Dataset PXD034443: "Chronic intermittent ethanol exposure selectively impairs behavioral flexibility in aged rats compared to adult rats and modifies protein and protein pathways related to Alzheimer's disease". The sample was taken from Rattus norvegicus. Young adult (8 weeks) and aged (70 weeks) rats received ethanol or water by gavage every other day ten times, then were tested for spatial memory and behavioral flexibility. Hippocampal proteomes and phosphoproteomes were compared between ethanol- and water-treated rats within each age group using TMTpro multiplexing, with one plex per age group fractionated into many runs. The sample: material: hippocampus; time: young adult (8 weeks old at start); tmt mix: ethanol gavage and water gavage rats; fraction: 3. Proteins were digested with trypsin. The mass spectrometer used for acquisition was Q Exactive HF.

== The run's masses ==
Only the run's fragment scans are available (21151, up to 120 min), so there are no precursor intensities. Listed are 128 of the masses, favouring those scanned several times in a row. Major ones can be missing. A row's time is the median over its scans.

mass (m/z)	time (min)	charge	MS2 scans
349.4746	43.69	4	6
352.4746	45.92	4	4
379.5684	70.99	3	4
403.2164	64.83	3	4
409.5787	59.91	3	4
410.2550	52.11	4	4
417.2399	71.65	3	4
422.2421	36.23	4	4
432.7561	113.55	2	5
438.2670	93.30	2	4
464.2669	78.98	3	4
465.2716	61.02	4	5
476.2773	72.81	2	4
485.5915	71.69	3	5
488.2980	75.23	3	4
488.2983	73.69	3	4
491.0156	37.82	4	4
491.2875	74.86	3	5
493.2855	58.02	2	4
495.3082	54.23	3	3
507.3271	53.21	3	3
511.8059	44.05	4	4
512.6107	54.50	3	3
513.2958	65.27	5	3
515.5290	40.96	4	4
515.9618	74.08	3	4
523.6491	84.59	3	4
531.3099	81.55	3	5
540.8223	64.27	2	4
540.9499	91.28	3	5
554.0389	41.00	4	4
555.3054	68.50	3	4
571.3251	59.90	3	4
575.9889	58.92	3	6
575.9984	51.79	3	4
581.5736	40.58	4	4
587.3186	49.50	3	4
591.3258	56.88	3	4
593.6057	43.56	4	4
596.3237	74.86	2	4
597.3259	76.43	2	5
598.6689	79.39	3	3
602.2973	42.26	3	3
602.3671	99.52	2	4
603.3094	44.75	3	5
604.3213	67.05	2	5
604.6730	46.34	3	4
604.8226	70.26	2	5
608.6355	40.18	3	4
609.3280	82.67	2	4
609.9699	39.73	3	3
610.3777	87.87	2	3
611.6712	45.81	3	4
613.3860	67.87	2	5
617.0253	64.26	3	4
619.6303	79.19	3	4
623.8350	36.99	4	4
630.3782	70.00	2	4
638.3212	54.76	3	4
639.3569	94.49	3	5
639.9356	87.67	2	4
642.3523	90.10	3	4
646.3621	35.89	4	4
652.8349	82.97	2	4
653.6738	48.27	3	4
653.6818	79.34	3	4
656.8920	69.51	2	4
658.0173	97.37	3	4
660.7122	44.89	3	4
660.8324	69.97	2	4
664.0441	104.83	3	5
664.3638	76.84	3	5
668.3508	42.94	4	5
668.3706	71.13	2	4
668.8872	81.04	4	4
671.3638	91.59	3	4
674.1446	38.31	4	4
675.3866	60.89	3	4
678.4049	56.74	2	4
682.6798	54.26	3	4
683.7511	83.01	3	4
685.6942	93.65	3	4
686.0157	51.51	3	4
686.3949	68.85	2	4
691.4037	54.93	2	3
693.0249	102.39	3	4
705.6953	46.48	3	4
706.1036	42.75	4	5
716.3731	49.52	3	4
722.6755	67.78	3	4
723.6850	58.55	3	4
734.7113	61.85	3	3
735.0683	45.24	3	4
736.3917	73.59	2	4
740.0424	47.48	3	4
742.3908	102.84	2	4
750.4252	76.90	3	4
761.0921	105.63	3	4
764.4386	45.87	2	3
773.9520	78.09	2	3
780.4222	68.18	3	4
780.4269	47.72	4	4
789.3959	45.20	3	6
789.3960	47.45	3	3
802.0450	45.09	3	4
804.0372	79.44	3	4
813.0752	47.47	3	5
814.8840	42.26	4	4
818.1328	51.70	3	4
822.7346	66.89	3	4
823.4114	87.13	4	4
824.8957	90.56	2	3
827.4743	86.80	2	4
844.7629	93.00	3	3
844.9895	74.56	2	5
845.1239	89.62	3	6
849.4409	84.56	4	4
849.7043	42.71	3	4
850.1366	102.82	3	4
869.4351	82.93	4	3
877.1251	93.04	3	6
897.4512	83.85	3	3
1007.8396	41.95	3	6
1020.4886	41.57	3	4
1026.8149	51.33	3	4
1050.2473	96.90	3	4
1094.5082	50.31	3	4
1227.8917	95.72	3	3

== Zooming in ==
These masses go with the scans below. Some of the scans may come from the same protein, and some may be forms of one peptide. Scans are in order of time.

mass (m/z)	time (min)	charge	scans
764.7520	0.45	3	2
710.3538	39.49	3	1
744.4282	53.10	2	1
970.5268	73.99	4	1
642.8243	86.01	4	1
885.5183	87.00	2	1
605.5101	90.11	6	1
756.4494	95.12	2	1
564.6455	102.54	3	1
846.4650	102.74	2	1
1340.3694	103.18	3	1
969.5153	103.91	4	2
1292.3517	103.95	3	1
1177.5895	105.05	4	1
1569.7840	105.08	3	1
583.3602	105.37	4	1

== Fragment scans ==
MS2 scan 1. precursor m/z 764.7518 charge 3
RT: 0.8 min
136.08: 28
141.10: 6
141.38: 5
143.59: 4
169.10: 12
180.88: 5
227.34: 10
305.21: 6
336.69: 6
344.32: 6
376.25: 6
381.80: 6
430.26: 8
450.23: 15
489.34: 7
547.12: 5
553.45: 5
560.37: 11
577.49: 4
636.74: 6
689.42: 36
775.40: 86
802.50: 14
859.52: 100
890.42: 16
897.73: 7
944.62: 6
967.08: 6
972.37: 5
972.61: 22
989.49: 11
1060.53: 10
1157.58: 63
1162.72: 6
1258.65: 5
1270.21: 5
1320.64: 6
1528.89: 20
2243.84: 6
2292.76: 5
Matches:
* [+304.2071]-AIAELGIYPAVDPLDSTSR, probability 99%
Ions assigned: Y immonium = 136.08 | internal PA-CO = 141.10 | internal PA = 169.10 | whole tag = 305.21 | b1+ = 376.25 | y4+ = 450.23 | b2+ = 489.34 | b3+ = 560.37 | b4+ = 689.42 | y7+ = 775.40 | b5+ = 802.50 | b6+ = 859.52 | y8+ = 890.42 | a7+ = 944.62 | b7+ = 972.61 | y9+ = 989.49 | y10+ = 1060.53 | y11+ = 1157.58 | y12+ = 1320.64

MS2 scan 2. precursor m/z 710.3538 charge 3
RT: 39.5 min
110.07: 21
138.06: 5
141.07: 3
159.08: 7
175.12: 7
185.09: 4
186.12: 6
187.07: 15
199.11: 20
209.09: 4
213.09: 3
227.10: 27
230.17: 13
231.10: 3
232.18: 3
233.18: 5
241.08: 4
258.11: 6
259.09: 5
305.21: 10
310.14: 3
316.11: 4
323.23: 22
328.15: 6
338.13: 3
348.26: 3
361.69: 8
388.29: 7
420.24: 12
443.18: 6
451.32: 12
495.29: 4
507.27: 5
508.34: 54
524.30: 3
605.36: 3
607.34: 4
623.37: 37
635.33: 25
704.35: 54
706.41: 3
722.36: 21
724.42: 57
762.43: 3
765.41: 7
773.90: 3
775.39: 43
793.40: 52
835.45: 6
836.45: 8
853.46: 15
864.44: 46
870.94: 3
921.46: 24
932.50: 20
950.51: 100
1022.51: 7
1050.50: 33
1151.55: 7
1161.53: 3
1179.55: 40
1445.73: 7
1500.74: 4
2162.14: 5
Matches:
* [+304.2071]-DSQSAAGEEPETDGK[+304.2071], probability 99%
Ions assigned: internal SA-H2O = 141.07 | internal SA = 159.08 | internal GE = 187.07 | internal EP-CO = 199.11 | internal EP-H2O = 209.09 | internal ET-H2O = 213.09 | internal EP = 227.10 | internal ET = 231.10 | internal EE-H2O = 241.08 | internal AGE = 258.11 | internal EE = 259.09 | whole tag = 305.21 | internal PET-H2O = 310.14 | internal GEE = 316.11 | internal PET = 328.15 | b1+ = 420.24 | internal PETD = 443.18 | y1+ = 451.32 | b2+ = 507.27 | y2+ = 508.34 | y3-H2O+ = 605.36 | a3+ = 607.34 | y3+ = 623.37 | b3+ = 635.33 | y11++ = 704.35 | y4-H2O+ = 706.41 | b4+ = 722.36 | y4+ = 724.42 | a5+ = 765.41 | b5-H2O+ = 775.39 | b5+ = 793.40 | y5-H2O+ = 835.45 | a6+ = 836.45 | y5+ = 853.46 | b6+ = 864.44 | b7+ = 921.46 | y6-H2O+ = 932.50 | y6+ = 950.51 | a8+ = 1022.51 | b8+ = 1050.50 | a9+ = 1151.55 | b9-H2O+ = 1161.53 | b9+ = 1179.55

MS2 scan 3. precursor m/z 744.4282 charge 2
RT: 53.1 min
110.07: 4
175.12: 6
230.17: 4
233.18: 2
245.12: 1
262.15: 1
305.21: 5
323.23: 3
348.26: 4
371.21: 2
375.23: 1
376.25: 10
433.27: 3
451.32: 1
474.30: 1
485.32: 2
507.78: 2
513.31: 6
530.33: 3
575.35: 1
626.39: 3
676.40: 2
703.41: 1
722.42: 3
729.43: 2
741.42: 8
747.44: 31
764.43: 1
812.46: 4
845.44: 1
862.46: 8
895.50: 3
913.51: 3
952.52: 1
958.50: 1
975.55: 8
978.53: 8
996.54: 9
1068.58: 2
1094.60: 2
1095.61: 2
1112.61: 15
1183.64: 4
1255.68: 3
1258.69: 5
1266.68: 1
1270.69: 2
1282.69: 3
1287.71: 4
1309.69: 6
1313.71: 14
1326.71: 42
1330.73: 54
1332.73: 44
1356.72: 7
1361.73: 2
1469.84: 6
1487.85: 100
Matches:
* [+304.2071]-AHLDATTVLSR, probability 99%
Ions assigned: H immonium = 110.07 | y1+ = 175.12 | y2-NH3+ = 245.12 | y2+ = 262.15 | whole tag = 305.21 | a1+ = 348.26 | y3+ = 375.23 | b1+ = 376.25 | y4+ = 474.30 | a2+ = 485.32 | b7++ = 507.78 | b2+ = 513.31 | y5+ = 575.35 | b3+ = 626.39 | y6+ = 676.40 | y7-H2O+ = 729.43 | b4+ = 741.42 | y7+ = 747.44 | b5+ = 812.46 | y8-NH3+ = 845.44 | y8+ = 862.46 | b6-H2O+ = 895.50 | b6+ = 913.51 | y9+ = 975.55 | b7-H2O+ = 996.54 | y10-H2O+ = 1094.60 | b8-H2O+ = 1095.61 | y10+ = 1112.61 | parent+ = 1487.85

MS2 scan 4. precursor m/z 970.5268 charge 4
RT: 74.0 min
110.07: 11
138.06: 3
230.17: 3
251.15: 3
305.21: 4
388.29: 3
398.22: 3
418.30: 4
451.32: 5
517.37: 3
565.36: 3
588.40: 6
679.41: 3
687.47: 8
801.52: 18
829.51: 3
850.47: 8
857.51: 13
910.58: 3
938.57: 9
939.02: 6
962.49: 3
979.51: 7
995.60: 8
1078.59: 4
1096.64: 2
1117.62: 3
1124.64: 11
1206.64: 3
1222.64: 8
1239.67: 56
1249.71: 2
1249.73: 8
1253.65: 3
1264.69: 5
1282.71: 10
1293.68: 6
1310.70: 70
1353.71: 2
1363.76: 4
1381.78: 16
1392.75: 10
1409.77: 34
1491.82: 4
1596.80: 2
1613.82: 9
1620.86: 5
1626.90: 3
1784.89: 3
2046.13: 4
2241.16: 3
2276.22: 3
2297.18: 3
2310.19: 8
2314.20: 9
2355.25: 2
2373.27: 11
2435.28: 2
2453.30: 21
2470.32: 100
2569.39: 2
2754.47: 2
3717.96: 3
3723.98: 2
Matches:
* [+304.2071]-IVAVNHGEDAVPPTEK[+304.2071]PYFQVEGNNNK[+304.2071], probability 99%
Ions assigned: H immonium = 110.07 | whole tag = 305.21 | b1+ = 418.30 | y1+ = 451.32 | b2+ = 517.37 | y2+ = 565.36 | b3+ = 588.40 | y3+ = 679.41 | b4+ = 687.47 | b5+ = 801.52 | y5+ = 850.47 | internal PPTEK[+304.2071] = 857.51 | a6+ = 910.58 | b6+ = 938.57 | y6-NH3+ = 962.49 | y6+ = 979.51 | b7+ = 995.60 | y7+ = 1078.59 | a8+ = 1096.64 | b8+ = 1124.64 | y8+ = 1206.64 | b9-NH3+ = 1222.64 | b9+ = 1239.67 | a10+ = 1282.71 | b10-NH3+ = 1293.68 | b10+ = 1310.70 | y9+ = 1353.71 | a11+ = 1381.78 | b11-NH3+ = 1392.75 | b11+ = 1409.77 | y23++ = 1596.80 | y11+ = 1613.82 | y12+ = 2046.13 | y14+ = 2276.22 | y15-H2O+ = 2355.25 | y15+ = 2373.27 | y16-NH3+ = 2453.30 | y16+ = 2470.32 | y17+ = 2569.39

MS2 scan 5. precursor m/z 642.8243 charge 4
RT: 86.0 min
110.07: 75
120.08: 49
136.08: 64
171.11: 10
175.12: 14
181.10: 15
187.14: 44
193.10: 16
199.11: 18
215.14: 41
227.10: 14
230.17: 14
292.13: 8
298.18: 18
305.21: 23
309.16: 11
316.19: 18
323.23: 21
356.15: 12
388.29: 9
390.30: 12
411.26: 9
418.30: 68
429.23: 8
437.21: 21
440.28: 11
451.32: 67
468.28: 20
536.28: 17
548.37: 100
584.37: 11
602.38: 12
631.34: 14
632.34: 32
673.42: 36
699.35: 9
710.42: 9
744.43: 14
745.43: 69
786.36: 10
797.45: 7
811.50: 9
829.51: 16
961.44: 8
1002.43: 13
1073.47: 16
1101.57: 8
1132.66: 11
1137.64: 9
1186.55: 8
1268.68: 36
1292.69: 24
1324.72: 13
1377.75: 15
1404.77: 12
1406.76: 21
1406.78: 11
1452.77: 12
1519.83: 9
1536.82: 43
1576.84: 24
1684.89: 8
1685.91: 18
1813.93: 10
Matches:
* [+304.2071]-IPSAVGYQPTLATDM[+15.9949]GT[-18.0106]MQER, probability 10%
* [+304.2071]-IPSAVGYQPT[-18.0106]LATDMGTM[+15.9949]QER, probability 10%
* [+304.2071]-IPSAVGYQPTLAT[-18.0106]DMGTM[+15.9949]QER, probability 5%
* [+304.2071]-IPSAVGYQPTLATDMGT[-18.0106]M[+15.9949]QER, probability 5%
The fragments leave the site open.
Ions assigned, assuming the first: Y immonium = 136.08 | y1+ = 175.12 | whole tag = 305.21 | a1+ = 390.30 | b1+ = 418.30 | b3-H2O+ = 584.37 | b3+ = 602.38 | b4+ = 673.42 | y7-CH4SO+ = 786.36 | b6-H2O+ = 811.50 | b6+ = 829.51 | y9-CH4SO+ = 1002.43 | y10-CH4SO+ = 1073.47 | y11-CH4SO+ = 1186.55

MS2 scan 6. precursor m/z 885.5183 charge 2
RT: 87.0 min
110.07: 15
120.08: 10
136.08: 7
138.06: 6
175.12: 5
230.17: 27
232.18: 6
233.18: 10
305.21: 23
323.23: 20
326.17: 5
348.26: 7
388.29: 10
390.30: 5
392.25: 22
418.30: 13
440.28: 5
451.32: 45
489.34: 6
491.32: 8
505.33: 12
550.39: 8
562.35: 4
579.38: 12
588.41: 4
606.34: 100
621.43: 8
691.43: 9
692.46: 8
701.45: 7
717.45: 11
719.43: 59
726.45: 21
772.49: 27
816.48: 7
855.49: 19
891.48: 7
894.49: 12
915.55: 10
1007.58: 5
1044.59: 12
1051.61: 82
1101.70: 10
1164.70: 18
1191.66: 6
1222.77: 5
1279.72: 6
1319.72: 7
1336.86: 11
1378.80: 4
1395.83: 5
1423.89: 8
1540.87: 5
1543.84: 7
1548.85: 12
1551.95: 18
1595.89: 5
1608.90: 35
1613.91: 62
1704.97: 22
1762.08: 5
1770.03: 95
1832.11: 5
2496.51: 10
Matches:
* [+304.2071]-SVDIPVEFQK[+304.2071], probability 99%
Ions assigned: F immonium = 120.08 | whole tag = 305.21 | internal DIP = 326.17 | b1+ = 392.25 | y1+ = 451.32 | b2+ = 491.32 | y2-NH3+ = 562.35 | y2+ = 579.38 | b3+ = 606.34 | a4+ = 691.43 | b4+ = 719.43 | y3+ = 726.45 | b5+ = 816.48 | y4+ = 855.49 | b6+ = 915.55 | b7+ = 1044.59 | y6+ = 1051.61 | y7+ = 1164.70 | b8+ = 1191.66 | y8+ = 1279.72 | b9+ = 1319.72 | y9+ = 1378.80 | parent+ = 1770.03

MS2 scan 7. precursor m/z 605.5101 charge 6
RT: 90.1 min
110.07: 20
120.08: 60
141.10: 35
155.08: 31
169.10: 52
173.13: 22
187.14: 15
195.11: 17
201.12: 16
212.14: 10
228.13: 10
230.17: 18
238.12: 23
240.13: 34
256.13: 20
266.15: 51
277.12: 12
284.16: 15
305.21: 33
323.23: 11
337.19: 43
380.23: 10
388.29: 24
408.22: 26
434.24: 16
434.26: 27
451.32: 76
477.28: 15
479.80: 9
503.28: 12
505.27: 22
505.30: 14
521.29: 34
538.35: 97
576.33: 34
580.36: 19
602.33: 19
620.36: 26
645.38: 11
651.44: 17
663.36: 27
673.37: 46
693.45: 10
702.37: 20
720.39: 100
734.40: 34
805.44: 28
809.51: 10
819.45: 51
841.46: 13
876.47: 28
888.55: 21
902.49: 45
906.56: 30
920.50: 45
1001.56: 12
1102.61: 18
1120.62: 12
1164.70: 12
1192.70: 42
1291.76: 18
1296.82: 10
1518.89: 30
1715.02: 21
Matches:
* [+304.2071]-EAASGVTVTVTGPPAAPAPAPPAPAAPAPGTLSK[+304.2071], probability 90%
Ions assigned: internal TGP-H2O = 238.12 | internal PAA = 240.13 | internal TGP = 256.13 | internal PPA = 266.15 | whole tag = 305.21 | internal PPAA = 337.19 | internal PAAPA = 408.22 | internal PPAAP = 434.24 | b1+ = 434.26 | y1+ = 451.32 | internal PPAAPA = 505.27 | b2+ = 505.30 | y2+ = 538.35 | b3+ = 576.33 | y3+ = 651.44 | b4+ = 663.36 | b5-H2O+ = 702.37 | b5+ = 720.39 | y5+ = 809.51 | b6+ = 819.45 | y6-H2O+ = 888.55 | b7-H2O+ = 902.49 | y6+ = 906.56 | b7+ = 920.50 | b8-H2O+ = 1001.56 | b9-H2O+ = 1102.61 | b9+ = 1120.62

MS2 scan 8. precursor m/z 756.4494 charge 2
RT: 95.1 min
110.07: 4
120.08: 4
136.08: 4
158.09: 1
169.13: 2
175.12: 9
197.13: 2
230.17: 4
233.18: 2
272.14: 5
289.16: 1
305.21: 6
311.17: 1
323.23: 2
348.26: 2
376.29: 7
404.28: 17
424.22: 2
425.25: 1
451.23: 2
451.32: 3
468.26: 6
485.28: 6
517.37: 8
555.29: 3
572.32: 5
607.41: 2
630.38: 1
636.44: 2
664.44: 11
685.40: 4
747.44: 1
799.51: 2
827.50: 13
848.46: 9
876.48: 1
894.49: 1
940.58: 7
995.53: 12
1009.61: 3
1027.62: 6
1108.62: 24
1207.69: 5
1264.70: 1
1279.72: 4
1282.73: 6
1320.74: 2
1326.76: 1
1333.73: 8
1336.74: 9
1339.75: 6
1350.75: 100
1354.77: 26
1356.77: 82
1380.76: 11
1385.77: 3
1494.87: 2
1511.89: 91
Matches:
* [+304.2071]-VLFYISPVNR, probability 99%
Ions assigned: F immonium = 120.08 | Y immonium = 136.08 | y1-NH3+ = 158.09 | y1+ = 175.12 | y2-NH3+ = 272.14 | y2+ = 289.16 | whole tag = 305.21 | internal PVN = 311.17 | a1+ = 376.29 | b1+ = 404.28 | internal LFY = 424.22 | y4-NH3+ = 468.26 | y4+ = 485.28 | b2+ = 517.37 | y5-NH3+ = 555.29 | y5+ = 572.32 | a3+ = 636.44 | b3+ = 664.44 | y6+ = 685.40 | parent-H2O++ = 747.44 | a4+ = 799.51 | b4+ = 827.50 | y7+ = 848.46 | b5+ = 940.58 | y8+ = 995.53 | b6-H2O+ = 1009.61 | b6+ = 1027.62 | y9+ = 1108.62 | parent+ = 1511.89

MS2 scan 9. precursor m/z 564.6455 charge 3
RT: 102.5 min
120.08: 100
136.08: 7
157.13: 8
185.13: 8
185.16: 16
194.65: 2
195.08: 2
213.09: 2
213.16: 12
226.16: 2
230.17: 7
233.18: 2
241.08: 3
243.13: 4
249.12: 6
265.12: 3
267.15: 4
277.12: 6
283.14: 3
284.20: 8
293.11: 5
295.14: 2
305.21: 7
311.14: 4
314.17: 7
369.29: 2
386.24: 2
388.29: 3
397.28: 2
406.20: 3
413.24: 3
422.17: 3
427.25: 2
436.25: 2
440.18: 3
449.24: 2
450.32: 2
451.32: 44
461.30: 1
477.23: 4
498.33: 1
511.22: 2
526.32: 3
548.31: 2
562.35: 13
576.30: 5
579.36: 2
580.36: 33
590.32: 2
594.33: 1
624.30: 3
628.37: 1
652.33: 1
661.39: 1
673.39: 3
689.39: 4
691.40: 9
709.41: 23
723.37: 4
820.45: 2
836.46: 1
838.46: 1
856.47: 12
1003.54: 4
Matches:
* VLAIEYFFEEK[+304.2071], probability 99%
Ions assigned: F immonium = 120.08 | Y immonium = 136.08 | internal LA-CO = 157.13 | internal LA = 185.13 | a2+ = 185.16 | b2+ = 213.16 | y1++ = 226.16 | internal IE = 243.13 | internal FE-CO = 249.12 | internal EY-CO = 265.12 | internal FF-CO = 267.15 | internal FE = 277.12 | internal YF-CO = 283.14 | b3+ = 284.20 | internal EY = 293.11 | internal FF = 295.14 | whole tag = 305.21 | internal YF = 311.14 | internal AIE = 314.17 | a4+ = 369.29 | b4+ = 397.28 | internal IEY = 406.20 | internal EYF-H2O = 422.17 | internal LAIE = 427.25 | internal EYF = 440.18 | y1+ = 451.32 | internal AIEY = 477.23 | a5+ = 498.33 | b5+ = 526.32 | y2-H2O+ = 562.35 | y2+ = 580.36 | a6+ = 661.39 | b6+ = 689.39 | y3-H2O+ = 691.40 | y3+ = 709.41 | b7+ = 836.46 | y4-H2O+ = 838.46 | y4+ = 856.47 | y5+ = 1003.54

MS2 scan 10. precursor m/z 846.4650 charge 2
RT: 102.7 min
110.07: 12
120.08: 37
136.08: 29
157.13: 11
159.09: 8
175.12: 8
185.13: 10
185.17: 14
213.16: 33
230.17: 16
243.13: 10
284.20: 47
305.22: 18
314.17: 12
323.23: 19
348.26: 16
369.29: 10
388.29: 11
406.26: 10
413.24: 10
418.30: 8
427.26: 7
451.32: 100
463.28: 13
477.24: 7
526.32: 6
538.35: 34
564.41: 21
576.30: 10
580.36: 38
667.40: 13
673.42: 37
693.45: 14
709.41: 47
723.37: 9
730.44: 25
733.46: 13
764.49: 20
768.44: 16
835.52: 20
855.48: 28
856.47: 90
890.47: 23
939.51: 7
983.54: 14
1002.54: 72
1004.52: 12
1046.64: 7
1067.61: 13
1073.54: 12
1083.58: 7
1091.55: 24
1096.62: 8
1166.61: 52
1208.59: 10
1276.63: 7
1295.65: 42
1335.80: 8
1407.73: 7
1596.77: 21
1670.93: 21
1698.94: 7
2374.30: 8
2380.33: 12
The same neutral mass as scan 9, in a different charge state and at about the same time. Shared peaks include scan 9's b2+, b3+, b5+, y1+, y2+, y3+ and y4+.
Matches:
* VLAIEYFFEEK[+304.2071], probability 99%
Ions assigned: F immonium = 120.08 | Y immonium = 136.08 | internal LA-CO = 157.13 | internal LA = 185.13 | a2+ = 185.17 | b2+ = 213.16 | internal IE = 243.13 | b3+ = 284.20 | whole tag = 305.22 | internal AIE = 314.17 | internal LAIE = 427.26 | y1+ = 451.32 | internal AIEY = 477.24 | b5+ = 526.32 | y2+ = 580.36 | y3+ = 709.41 | y4+ = 856.47 | y6+ = 1166.61 | y7+ = 1295.65

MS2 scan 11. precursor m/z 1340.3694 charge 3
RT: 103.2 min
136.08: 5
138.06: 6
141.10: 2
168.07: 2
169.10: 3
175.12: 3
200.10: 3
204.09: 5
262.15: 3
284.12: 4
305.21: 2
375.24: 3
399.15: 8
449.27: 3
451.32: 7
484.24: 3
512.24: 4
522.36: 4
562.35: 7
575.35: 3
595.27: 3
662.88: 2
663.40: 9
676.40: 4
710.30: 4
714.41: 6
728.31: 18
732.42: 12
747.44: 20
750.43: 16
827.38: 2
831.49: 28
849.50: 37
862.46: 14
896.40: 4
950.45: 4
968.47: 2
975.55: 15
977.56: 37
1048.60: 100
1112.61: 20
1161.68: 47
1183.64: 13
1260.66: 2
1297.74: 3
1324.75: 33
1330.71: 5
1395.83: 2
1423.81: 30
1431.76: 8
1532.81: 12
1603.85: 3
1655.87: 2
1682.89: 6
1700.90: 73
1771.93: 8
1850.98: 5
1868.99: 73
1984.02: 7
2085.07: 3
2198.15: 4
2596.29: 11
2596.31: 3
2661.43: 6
Compared with scan 3, this peptide measures about 2531.24 Da heavier. Recurring here: that scan's y2+, y3+, y5+, y6+, y7+, y8+, y9+ and y10+.
Matches:
* [+304.2071]-GSITSVQAIYVPADDLTDPAPATTFAHLDATTVLSR, probability 99%
Ions assigned: Y immonium = 136.08 | internal PA-CO = 141.10 | internal PA = 169.10 | y1+ = 175.12 | internal QA = 200.10 | y2+ = 262.15 | internal PAD = 284.12 | whole tag = 305.21 | y3+ = 375.24 | internal PADD = 399.15 | b2+ = 449.27 | internal PADDL = 512.24 | b3+ = 562.35 | y5+ = 575.35 | b4+ = 663.40 | y6+ = 676.40 | b5-H2O+ = 732.42 | y7+ = 747.44 | b5+ = 750.43 | b6-H2O+ = 831.49 | b6+ = 849.50 | y8+ = 862.46 | y9+ = 975.55 | b7+ = 977.56 | b8+ = 1048.60 | y10+ = 1112.61 | b9+ = 1161.68 | y11+ = 1183.64 | b10+ = 1324.75 | y12+ = 1330.71 | a11+ = 1395.83 | b11+ = 1423.81 | y13+ = 1431.76 | y14+ = 1532.81 | y15+ = 1603.85 | y16-H2O+ = 1682.89 | y16+ = 1700.90 | y17+ = 1771.93 | y18-H2O+ = 1850.98 | y18+ = 1868.99 | y19+ = 1984.02 | y20+ = 2085.07 | y21+ = 2198.15 | y25+ = 2596.29

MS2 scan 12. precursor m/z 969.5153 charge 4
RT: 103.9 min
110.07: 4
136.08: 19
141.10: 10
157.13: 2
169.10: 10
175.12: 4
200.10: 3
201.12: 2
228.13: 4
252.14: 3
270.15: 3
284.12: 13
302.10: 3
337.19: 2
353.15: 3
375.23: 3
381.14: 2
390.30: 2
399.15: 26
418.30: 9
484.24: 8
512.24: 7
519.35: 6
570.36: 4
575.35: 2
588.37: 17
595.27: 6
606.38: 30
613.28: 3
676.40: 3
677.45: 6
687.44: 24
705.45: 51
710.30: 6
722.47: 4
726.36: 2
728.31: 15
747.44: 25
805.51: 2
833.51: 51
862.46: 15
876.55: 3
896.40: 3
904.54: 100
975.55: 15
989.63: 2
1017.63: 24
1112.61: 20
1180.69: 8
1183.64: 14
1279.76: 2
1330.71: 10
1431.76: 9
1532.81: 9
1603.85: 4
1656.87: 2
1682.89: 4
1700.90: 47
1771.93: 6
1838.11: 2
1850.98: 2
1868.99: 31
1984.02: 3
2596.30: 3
Against scan 11, the neutral mass is about 144.05 Da lighter. Shared peaks include that scan's y13+, y14+, y15+, y16+, y17+, y18+, y19+ and y25+. Moved by the same mass: that scan's b3+ to 418.30 (b1+ here), b4+ to 519.35 (b2+ here), b5+ to 606.38 (b3+ here), b6+ to 705.45 (b4+ here), b7+ to 833.51 (b5+ here).
Matches:
* [+304.2071]-ITSVQAIYVPADDLTDPAPATTFAHLDATTVLSR, probability 99%
Ions assigned: H immonium = 110.07 | Y immonium = 136.08 | internal PA-CO = 141.10 | internal PA = 169.10 | y1+ = 175.12 | internal QA = 200.10 | internal TV = 201.12 | internal VQ = 228.13 | internal PAT-H2O = 252.14 | internal PAT = 270.15 | internal PAD = 284.12 | internal ADD = 302.10 | internal PAPA = 337.19 | y3+ = 375.23 | a1+ = 390.30 | internal PADD = 399.15 | b1+ = 418.30 | internal PADDL = 512.24 | b2+ = 519.35 | y5+ = 575.35 | b3-H2O+ = 588.37 | b3+ = 606.38 | internal PADDLT = 613.28 | y6+ = 676.40 | a4+ = 677.45 | b4-H2O+ = 687.44 | b4+ = 705.45 | y7+ = 747.44 | a5+ = 805.51 | b5+ = 833.51 | y8+ = 862.46 | a6+ = 876.55 | b6+ = 904.54 | y9+ = 975.55 | a7+ = 989.63 | b7+ = 1017.63 | y10+ = 1112.61 | b8+ = 1180.69 | y11+ = 1183.64 | b9+ = 1279.76 | y12+ = 1330.71 | y13+ = 1431.76 | y14+ = 1532.81 | y15+ = 1603.85 | y16-H2O+ = 1682.89 | y16+ = 1700.90 | y17+ = 1771.93 | b33++ = 1850.98 | y18+ = 1868.99 | y19+ = 1984.02 | y25+ = 2596.30

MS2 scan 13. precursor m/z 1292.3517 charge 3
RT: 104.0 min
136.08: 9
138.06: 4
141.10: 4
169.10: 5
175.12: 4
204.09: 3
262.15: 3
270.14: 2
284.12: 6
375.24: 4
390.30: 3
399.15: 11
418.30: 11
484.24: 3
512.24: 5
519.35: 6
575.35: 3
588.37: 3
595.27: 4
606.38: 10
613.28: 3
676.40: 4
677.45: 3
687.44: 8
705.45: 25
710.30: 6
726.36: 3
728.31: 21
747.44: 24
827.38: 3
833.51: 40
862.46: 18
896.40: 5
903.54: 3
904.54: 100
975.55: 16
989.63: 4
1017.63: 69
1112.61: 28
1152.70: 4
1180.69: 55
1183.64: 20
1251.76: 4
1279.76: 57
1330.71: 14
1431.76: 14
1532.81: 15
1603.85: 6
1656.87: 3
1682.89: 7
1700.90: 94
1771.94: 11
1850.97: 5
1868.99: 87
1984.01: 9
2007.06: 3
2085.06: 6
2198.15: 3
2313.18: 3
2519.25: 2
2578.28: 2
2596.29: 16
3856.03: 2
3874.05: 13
The same neutral mass as scan 12, at another charge and at about the same time. The peaks in common include that scan's y13+, y14+, y15+, y16+, y17+, y18+, y19+ and y25+.
Matches:
* [+304.2071]-ITSVQAIYVPADDLTDPAPATTFAHLDATTVLSR, probability 99%
Ions assigned: Y immonium = 136.08 | internal PA-CO = 141.10 | internal PA = 169.10 | y1+ = 175.12 | y2+ = 262.15 | internal PAT = 270.14 | internal PAD = 284.12 | y3+ = 375.24 | a1+ = 390.30 | internal PADD = 399.15 | b1+ = 418.30 | internal PADDL = 512.24 | b2+ = 519.35 | y5+ = 575.35 | b3-H2O+ = 588.37 | b3+ = 606.38 | internal PADDLT = 613.28 | y6+ = 676.40 | a4+ = 677.45 | b4-H2O+ = 687.44 | b4+ = 705.45 | y7+ = 747.44 | b5+ = 833.51 | y8+ = 862.46 | b6+ = 904.54 | y9+ = 975.55 | a7+ = 989.63 | b7+ = 1017.63 | y10+ = 1112.61 | a8+ = 1152.70 | b8+ = 1180.69 | y11+ = 1183.64 | a9+ = 1251.76 | b9+ = 1279.76 | y12+ = 1330.71 | y13+ = 1431.76 | y14+ = 1532.81 | y15+ = 1603.85 | y16-H2O+ = 1682.89 | y16+ = 1700.90 | y17+ = 1771.94 | b33++ = 1850.97 | y18+ = 1868.99 | y19+ = 1984.01 | b16+ = 2007.06 | y20+ = 2085.06 | y21+ = 2198.15 | y22+ = 2313.18 | y25-H2O+ = 2578.28 | y25+ = 2596.29

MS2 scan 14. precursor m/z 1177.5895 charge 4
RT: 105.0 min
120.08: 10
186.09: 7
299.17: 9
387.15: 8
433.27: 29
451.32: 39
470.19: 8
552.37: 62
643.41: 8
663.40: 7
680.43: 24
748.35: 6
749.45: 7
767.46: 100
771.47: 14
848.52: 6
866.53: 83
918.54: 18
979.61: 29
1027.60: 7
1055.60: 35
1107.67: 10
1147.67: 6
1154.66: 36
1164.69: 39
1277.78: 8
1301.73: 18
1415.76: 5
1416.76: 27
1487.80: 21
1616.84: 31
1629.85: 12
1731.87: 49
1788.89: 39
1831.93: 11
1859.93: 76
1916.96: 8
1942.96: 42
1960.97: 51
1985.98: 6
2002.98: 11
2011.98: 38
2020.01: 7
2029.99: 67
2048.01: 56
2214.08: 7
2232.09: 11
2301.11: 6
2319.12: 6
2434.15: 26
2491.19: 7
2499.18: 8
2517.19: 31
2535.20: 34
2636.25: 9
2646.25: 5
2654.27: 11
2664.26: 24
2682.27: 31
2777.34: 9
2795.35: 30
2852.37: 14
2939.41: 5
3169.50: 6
Matches:
* [+304.2071]-QPLQFHVFDAEDGATSPSSDTFLGSTEC[+57.0215]TLGQIVSQTK[+304.2071], probability 99%
Ions assigned: F immonium = 120.08 | internal GQ = 186.09 | internal LGQ = 299.17 | internal PSSD = 387.15 | b1+ = 433.27 | y1+ = 451.32 | y2+ = 552.37 | b3+ = 643.41 | y3-NH3+ = 663.40 | y3+ = 680.43 | y4-H2O+ = 749.45 | y4+ = 767.46 | b4+ = 771.47 | y5-H2O+ = 848.52 | y5+ = 866.53 | b5+ = 918.54 | y6+ = 979.61 | a6+ = 1027.60 | b6+ = 1055.60 | y7+ = 1107.67 | y8-NH3+ = 1147.67 | b7+ = 1154.66 | y8+ = 1164.69 | y9+ = 1277.78 | b8+ = 1301.73 | b9+ = 1416.76 | b10+ = 1487.80 | b11+ = 1616.84 | b12+ = 1731.87 | b13+ = 1788.89 | a14+ = 1831.93 | b14+ = 1859.93 | b15-H2O+ = 1942.96 | b15+ = 1960.97 | a16+ = 2020.01 | b16-H2O+ = 2029.99 | b16+ = 2048.01 | b18-H2O+ = 2214.08 | b18+ = 2232.09 | b19-H2O+ = 2301.11 | b19+ = 2319.12 | b20+ = 2434.15 | b21-H2O+ = 2517.19 | b21+ = 2535.20 | a22+ = 2654.27 | b22-H2O+ = 2664.26 | b22+ = 2682.27 | b23-H2O+ = 2777.34 | b23+ = 2795.35 | b24+ = 2852.37 | b25+ = 2939.41 | b27+ = 3169.50

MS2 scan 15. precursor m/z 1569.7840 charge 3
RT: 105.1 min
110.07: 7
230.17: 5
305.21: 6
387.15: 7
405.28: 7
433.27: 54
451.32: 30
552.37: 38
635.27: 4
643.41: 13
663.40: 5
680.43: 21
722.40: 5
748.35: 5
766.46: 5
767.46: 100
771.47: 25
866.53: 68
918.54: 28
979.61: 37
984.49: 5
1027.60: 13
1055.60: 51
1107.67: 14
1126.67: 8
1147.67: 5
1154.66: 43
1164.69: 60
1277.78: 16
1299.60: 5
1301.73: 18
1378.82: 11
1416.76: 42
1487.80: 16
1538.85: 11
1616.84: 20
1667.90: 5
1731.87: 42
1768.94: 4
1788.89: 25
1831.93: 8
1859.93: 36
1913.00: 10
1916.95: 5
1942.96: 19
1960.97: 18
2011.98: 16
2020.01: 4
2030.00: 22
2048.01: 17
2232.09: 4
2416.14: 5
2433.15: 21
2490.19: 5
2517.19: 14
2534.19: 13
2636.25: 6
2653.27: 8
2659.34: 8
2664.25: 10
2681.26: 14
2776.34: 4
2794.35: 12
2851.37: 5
Same neutral mass as scan 14, in a different charge state and at about the same time. Recurring here: scan 14's y2+, y3+, y4+, y5+, y6+, y7+, y8+ and y9+.
Matches:
* [+304.2071]-QPLQFHVFDAEDGATSPSSDTFLGSTEC[+57.0215]TLGQIVSQTK[+304.2071], probability 99%
Ions assigned: H immonium = 110.07 | whole tag = 305.21 | internal PSSD = 387.15 | a1+ = 405.28 | b1+ = 433.27 | y1+ = 451.32 | y2+ = 552.37 | internal PSSDTF = 635.27 | b3+ = 643.41 | y3-NH3+ = 663.40 | y3+ = 680.43 | internal PLQFHV = 722.40 | y4+ = 767.46 | b4+ = 771.47 | y5+ = 866.53 | b5+ = 918.54 | y6+ = 979.61 | a6+ = 1027.60 | b6+ = 1055.60 | y7+ = 1107.67 | a7+ = 1126.67 | y8-NH3+ = 1147.67 | b7+ = 1154.66 | y8+ = 1164.69 | y9+ = 1277.78 | b8+ = 1301.73 | y10+ = 1378.82 | b9+ = 1416.76 | b10+ = 1487.80 | y11+ = 1538.85 | b11+ = 1616.84 | y12+ = 1667.90 | b12+ = 1731.87 | y13+ = 1768.94 | b13+ = 1788.89 | a14+ = 1831.93 | b14+ = 1859.93 | y15+ = 1913.00 | b15-H2O+ = 1942.96 | b15+ = 1960.97 | a16+ = 2020.01 | b16-H2O+ = 2030.00 | b16+ = 2048.01 | b18+ = 2232.09 | b20-H2O+ = 2416.14 | b21-H2O+ = 2517.19 | b22-H2O+ = 2664.25

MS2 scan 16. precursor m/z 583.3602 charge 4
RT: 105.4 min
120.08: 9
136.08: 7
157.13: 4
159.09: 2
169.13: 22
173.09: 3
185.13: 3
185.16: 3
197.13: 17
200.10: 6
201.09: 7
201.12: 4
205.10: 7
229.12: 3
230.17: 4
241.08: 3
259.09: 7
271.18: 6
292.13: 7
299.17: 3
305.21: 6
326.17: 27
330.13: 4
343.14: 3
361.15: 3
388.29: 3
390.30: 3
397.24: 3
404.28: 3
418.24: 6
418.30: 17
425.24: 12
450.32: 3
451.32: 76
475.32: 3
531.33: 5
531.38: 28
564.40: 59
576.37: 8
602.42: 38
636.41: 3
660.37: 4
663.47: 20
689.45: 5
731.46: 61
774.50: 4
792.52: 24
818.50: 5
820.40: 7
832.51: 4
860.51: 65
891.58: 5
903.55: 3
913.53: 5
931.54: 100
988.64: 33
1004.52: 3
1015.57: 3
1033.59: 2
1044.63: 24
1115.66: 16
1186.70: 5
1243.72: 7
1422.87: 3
Matches:
* [+304.2071]-IIAEEAIAAGVPVEVLK[+304.2071], probability 99%
Ions assigned: internal IA-CO = 157.13 | internal VP-CO = 169.13 | internal AE-CO = 173.09 | internal IA = 185.13 | internal VP = 197.13 | internal AAG = 200.10 | internal AE = 201.09 | internal VE-CO = 201.12 | internal VE = 229.12 | internal EE-H2O = 241.08 | internal EE = 259.09 | internal AAGV = 299.17 | whole tag = 305.21 | internal PVE = 326.17 | internal AEE = 330.13 | a1+ = 390.30 | b1+ = 418.30 | internal VPVE = 425.24 | y1+ = 451.32 | b2+ = 531.38 | y2+ = 564.40 | b3+ = 602.42 | y3+ = 663.47 | b4+ = 731.46 | y4-H2O+ = 774.50 | y4+ = 792.52 | a5+ = 832.51 | b5+ = 860.51 | y5+ = 891.58 | a6+ = 903.55 | b6-H2O+ = 913.53 | b6+ = 931.54 | y6+ = 988.64 | b7+ = 1044.63 | b8+ = 1115.66 | b9+ = 1186.70 | b10+ = 1243.72

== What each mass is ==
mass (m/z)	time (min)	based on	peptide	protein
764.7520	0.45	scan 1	[+304.2071]-AIAELGIYPAVDPLDSTSR	Atp5f1b
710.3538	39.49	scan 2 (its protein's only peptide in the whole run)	[+304.2071]-DSQSAAGEEPETDGK[+304.2071]	Prrc2a (rests on one peptide)
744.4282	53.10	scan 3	[+304.2071]-AHLDATTVLSR	Atp5f1b
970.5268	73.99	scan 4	[+304.2071]-IVAVNHGEDAVPPTEK[+304.2071]PYFQVEGNNNK[+304.2071]	Avl9
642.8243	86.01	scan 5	[+304.2071]-IPSAVGYQPTLATDM[+15.9949]GT[-18.0106]MQER (only a guess)	Atp5f1b, if the peptide is right
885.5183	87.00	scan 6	[+304.2071]-SVDIPVEFQK[+304.2071]	Scamp1
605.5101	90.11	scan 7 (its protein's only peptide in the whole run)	[+304.2071]-EAASGVTVTVTGPPAAPAPAPPAPAAPAPGTLSK[+304.2071]	Cacng8 (rests on one peptide)
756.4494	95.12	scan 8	[+304.2071]-VLFYISPVNR	Avl9
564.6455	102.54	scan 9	VLAIEYFFEEK[+304.2071]	Cpne6
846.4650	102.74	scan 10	VLAIEYFFEEK[+304.2071]	Cpne6
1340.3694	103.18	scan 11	[+304.2071]-GSITSVQAIYVPADDLTDPAPATTFAHLDATTVLSR	Atp5f1b
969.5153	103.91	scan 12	[+304.2071]-ITSVQAIYVPADDLTDPAPATTFAHLDATTVLSR	Atp5f1b
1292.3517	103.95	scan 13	[+304.2071]-ITSVQAIYVPADDLTDPAPATTFAHLDATTVLSR	Atp5f1b
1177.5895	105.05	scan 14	[+304.2071]-QPLQFHVFDAEDGATSPSSDTFLGSTEC[+57.0215]TLGQIVSQTK[+304.2071]	Cpne6
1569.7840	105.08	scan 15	[+304.2071]-QPLQFHVFDAEDGATSPSSDTFLGSTEC[+57.0215]TLGQIVSQTK[+304.2071]	Cpne6
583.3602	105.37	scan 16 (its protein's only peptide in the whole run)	[+304.2071]-IIAEEAIAAGVPVEVLK[+304.2071]	Gucy1a1 (rests on one peptide)

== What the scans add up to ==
- Scans 1, 3, 11, 12 and 13: 4 peptides of ATP synthase F(1) complex catalytic subunit beta, mitochondrial (Atp5f1b, P10719). These scans cover residues 352-406 of its 529 residues. Scan 5 may belong here too.
- Scans 4 and 8: 2 peptides of AVL9 cell migration associated (Avl9, A0ABK0LC07). These scans cover residues 204-213 and 280-306 of its 708 residues.
- Scans 9, 10, 14 and 15: 2 peptides of Copine-6 (Cpne6, A6KH05). These scans cover residues 74-122 of its 557 residues.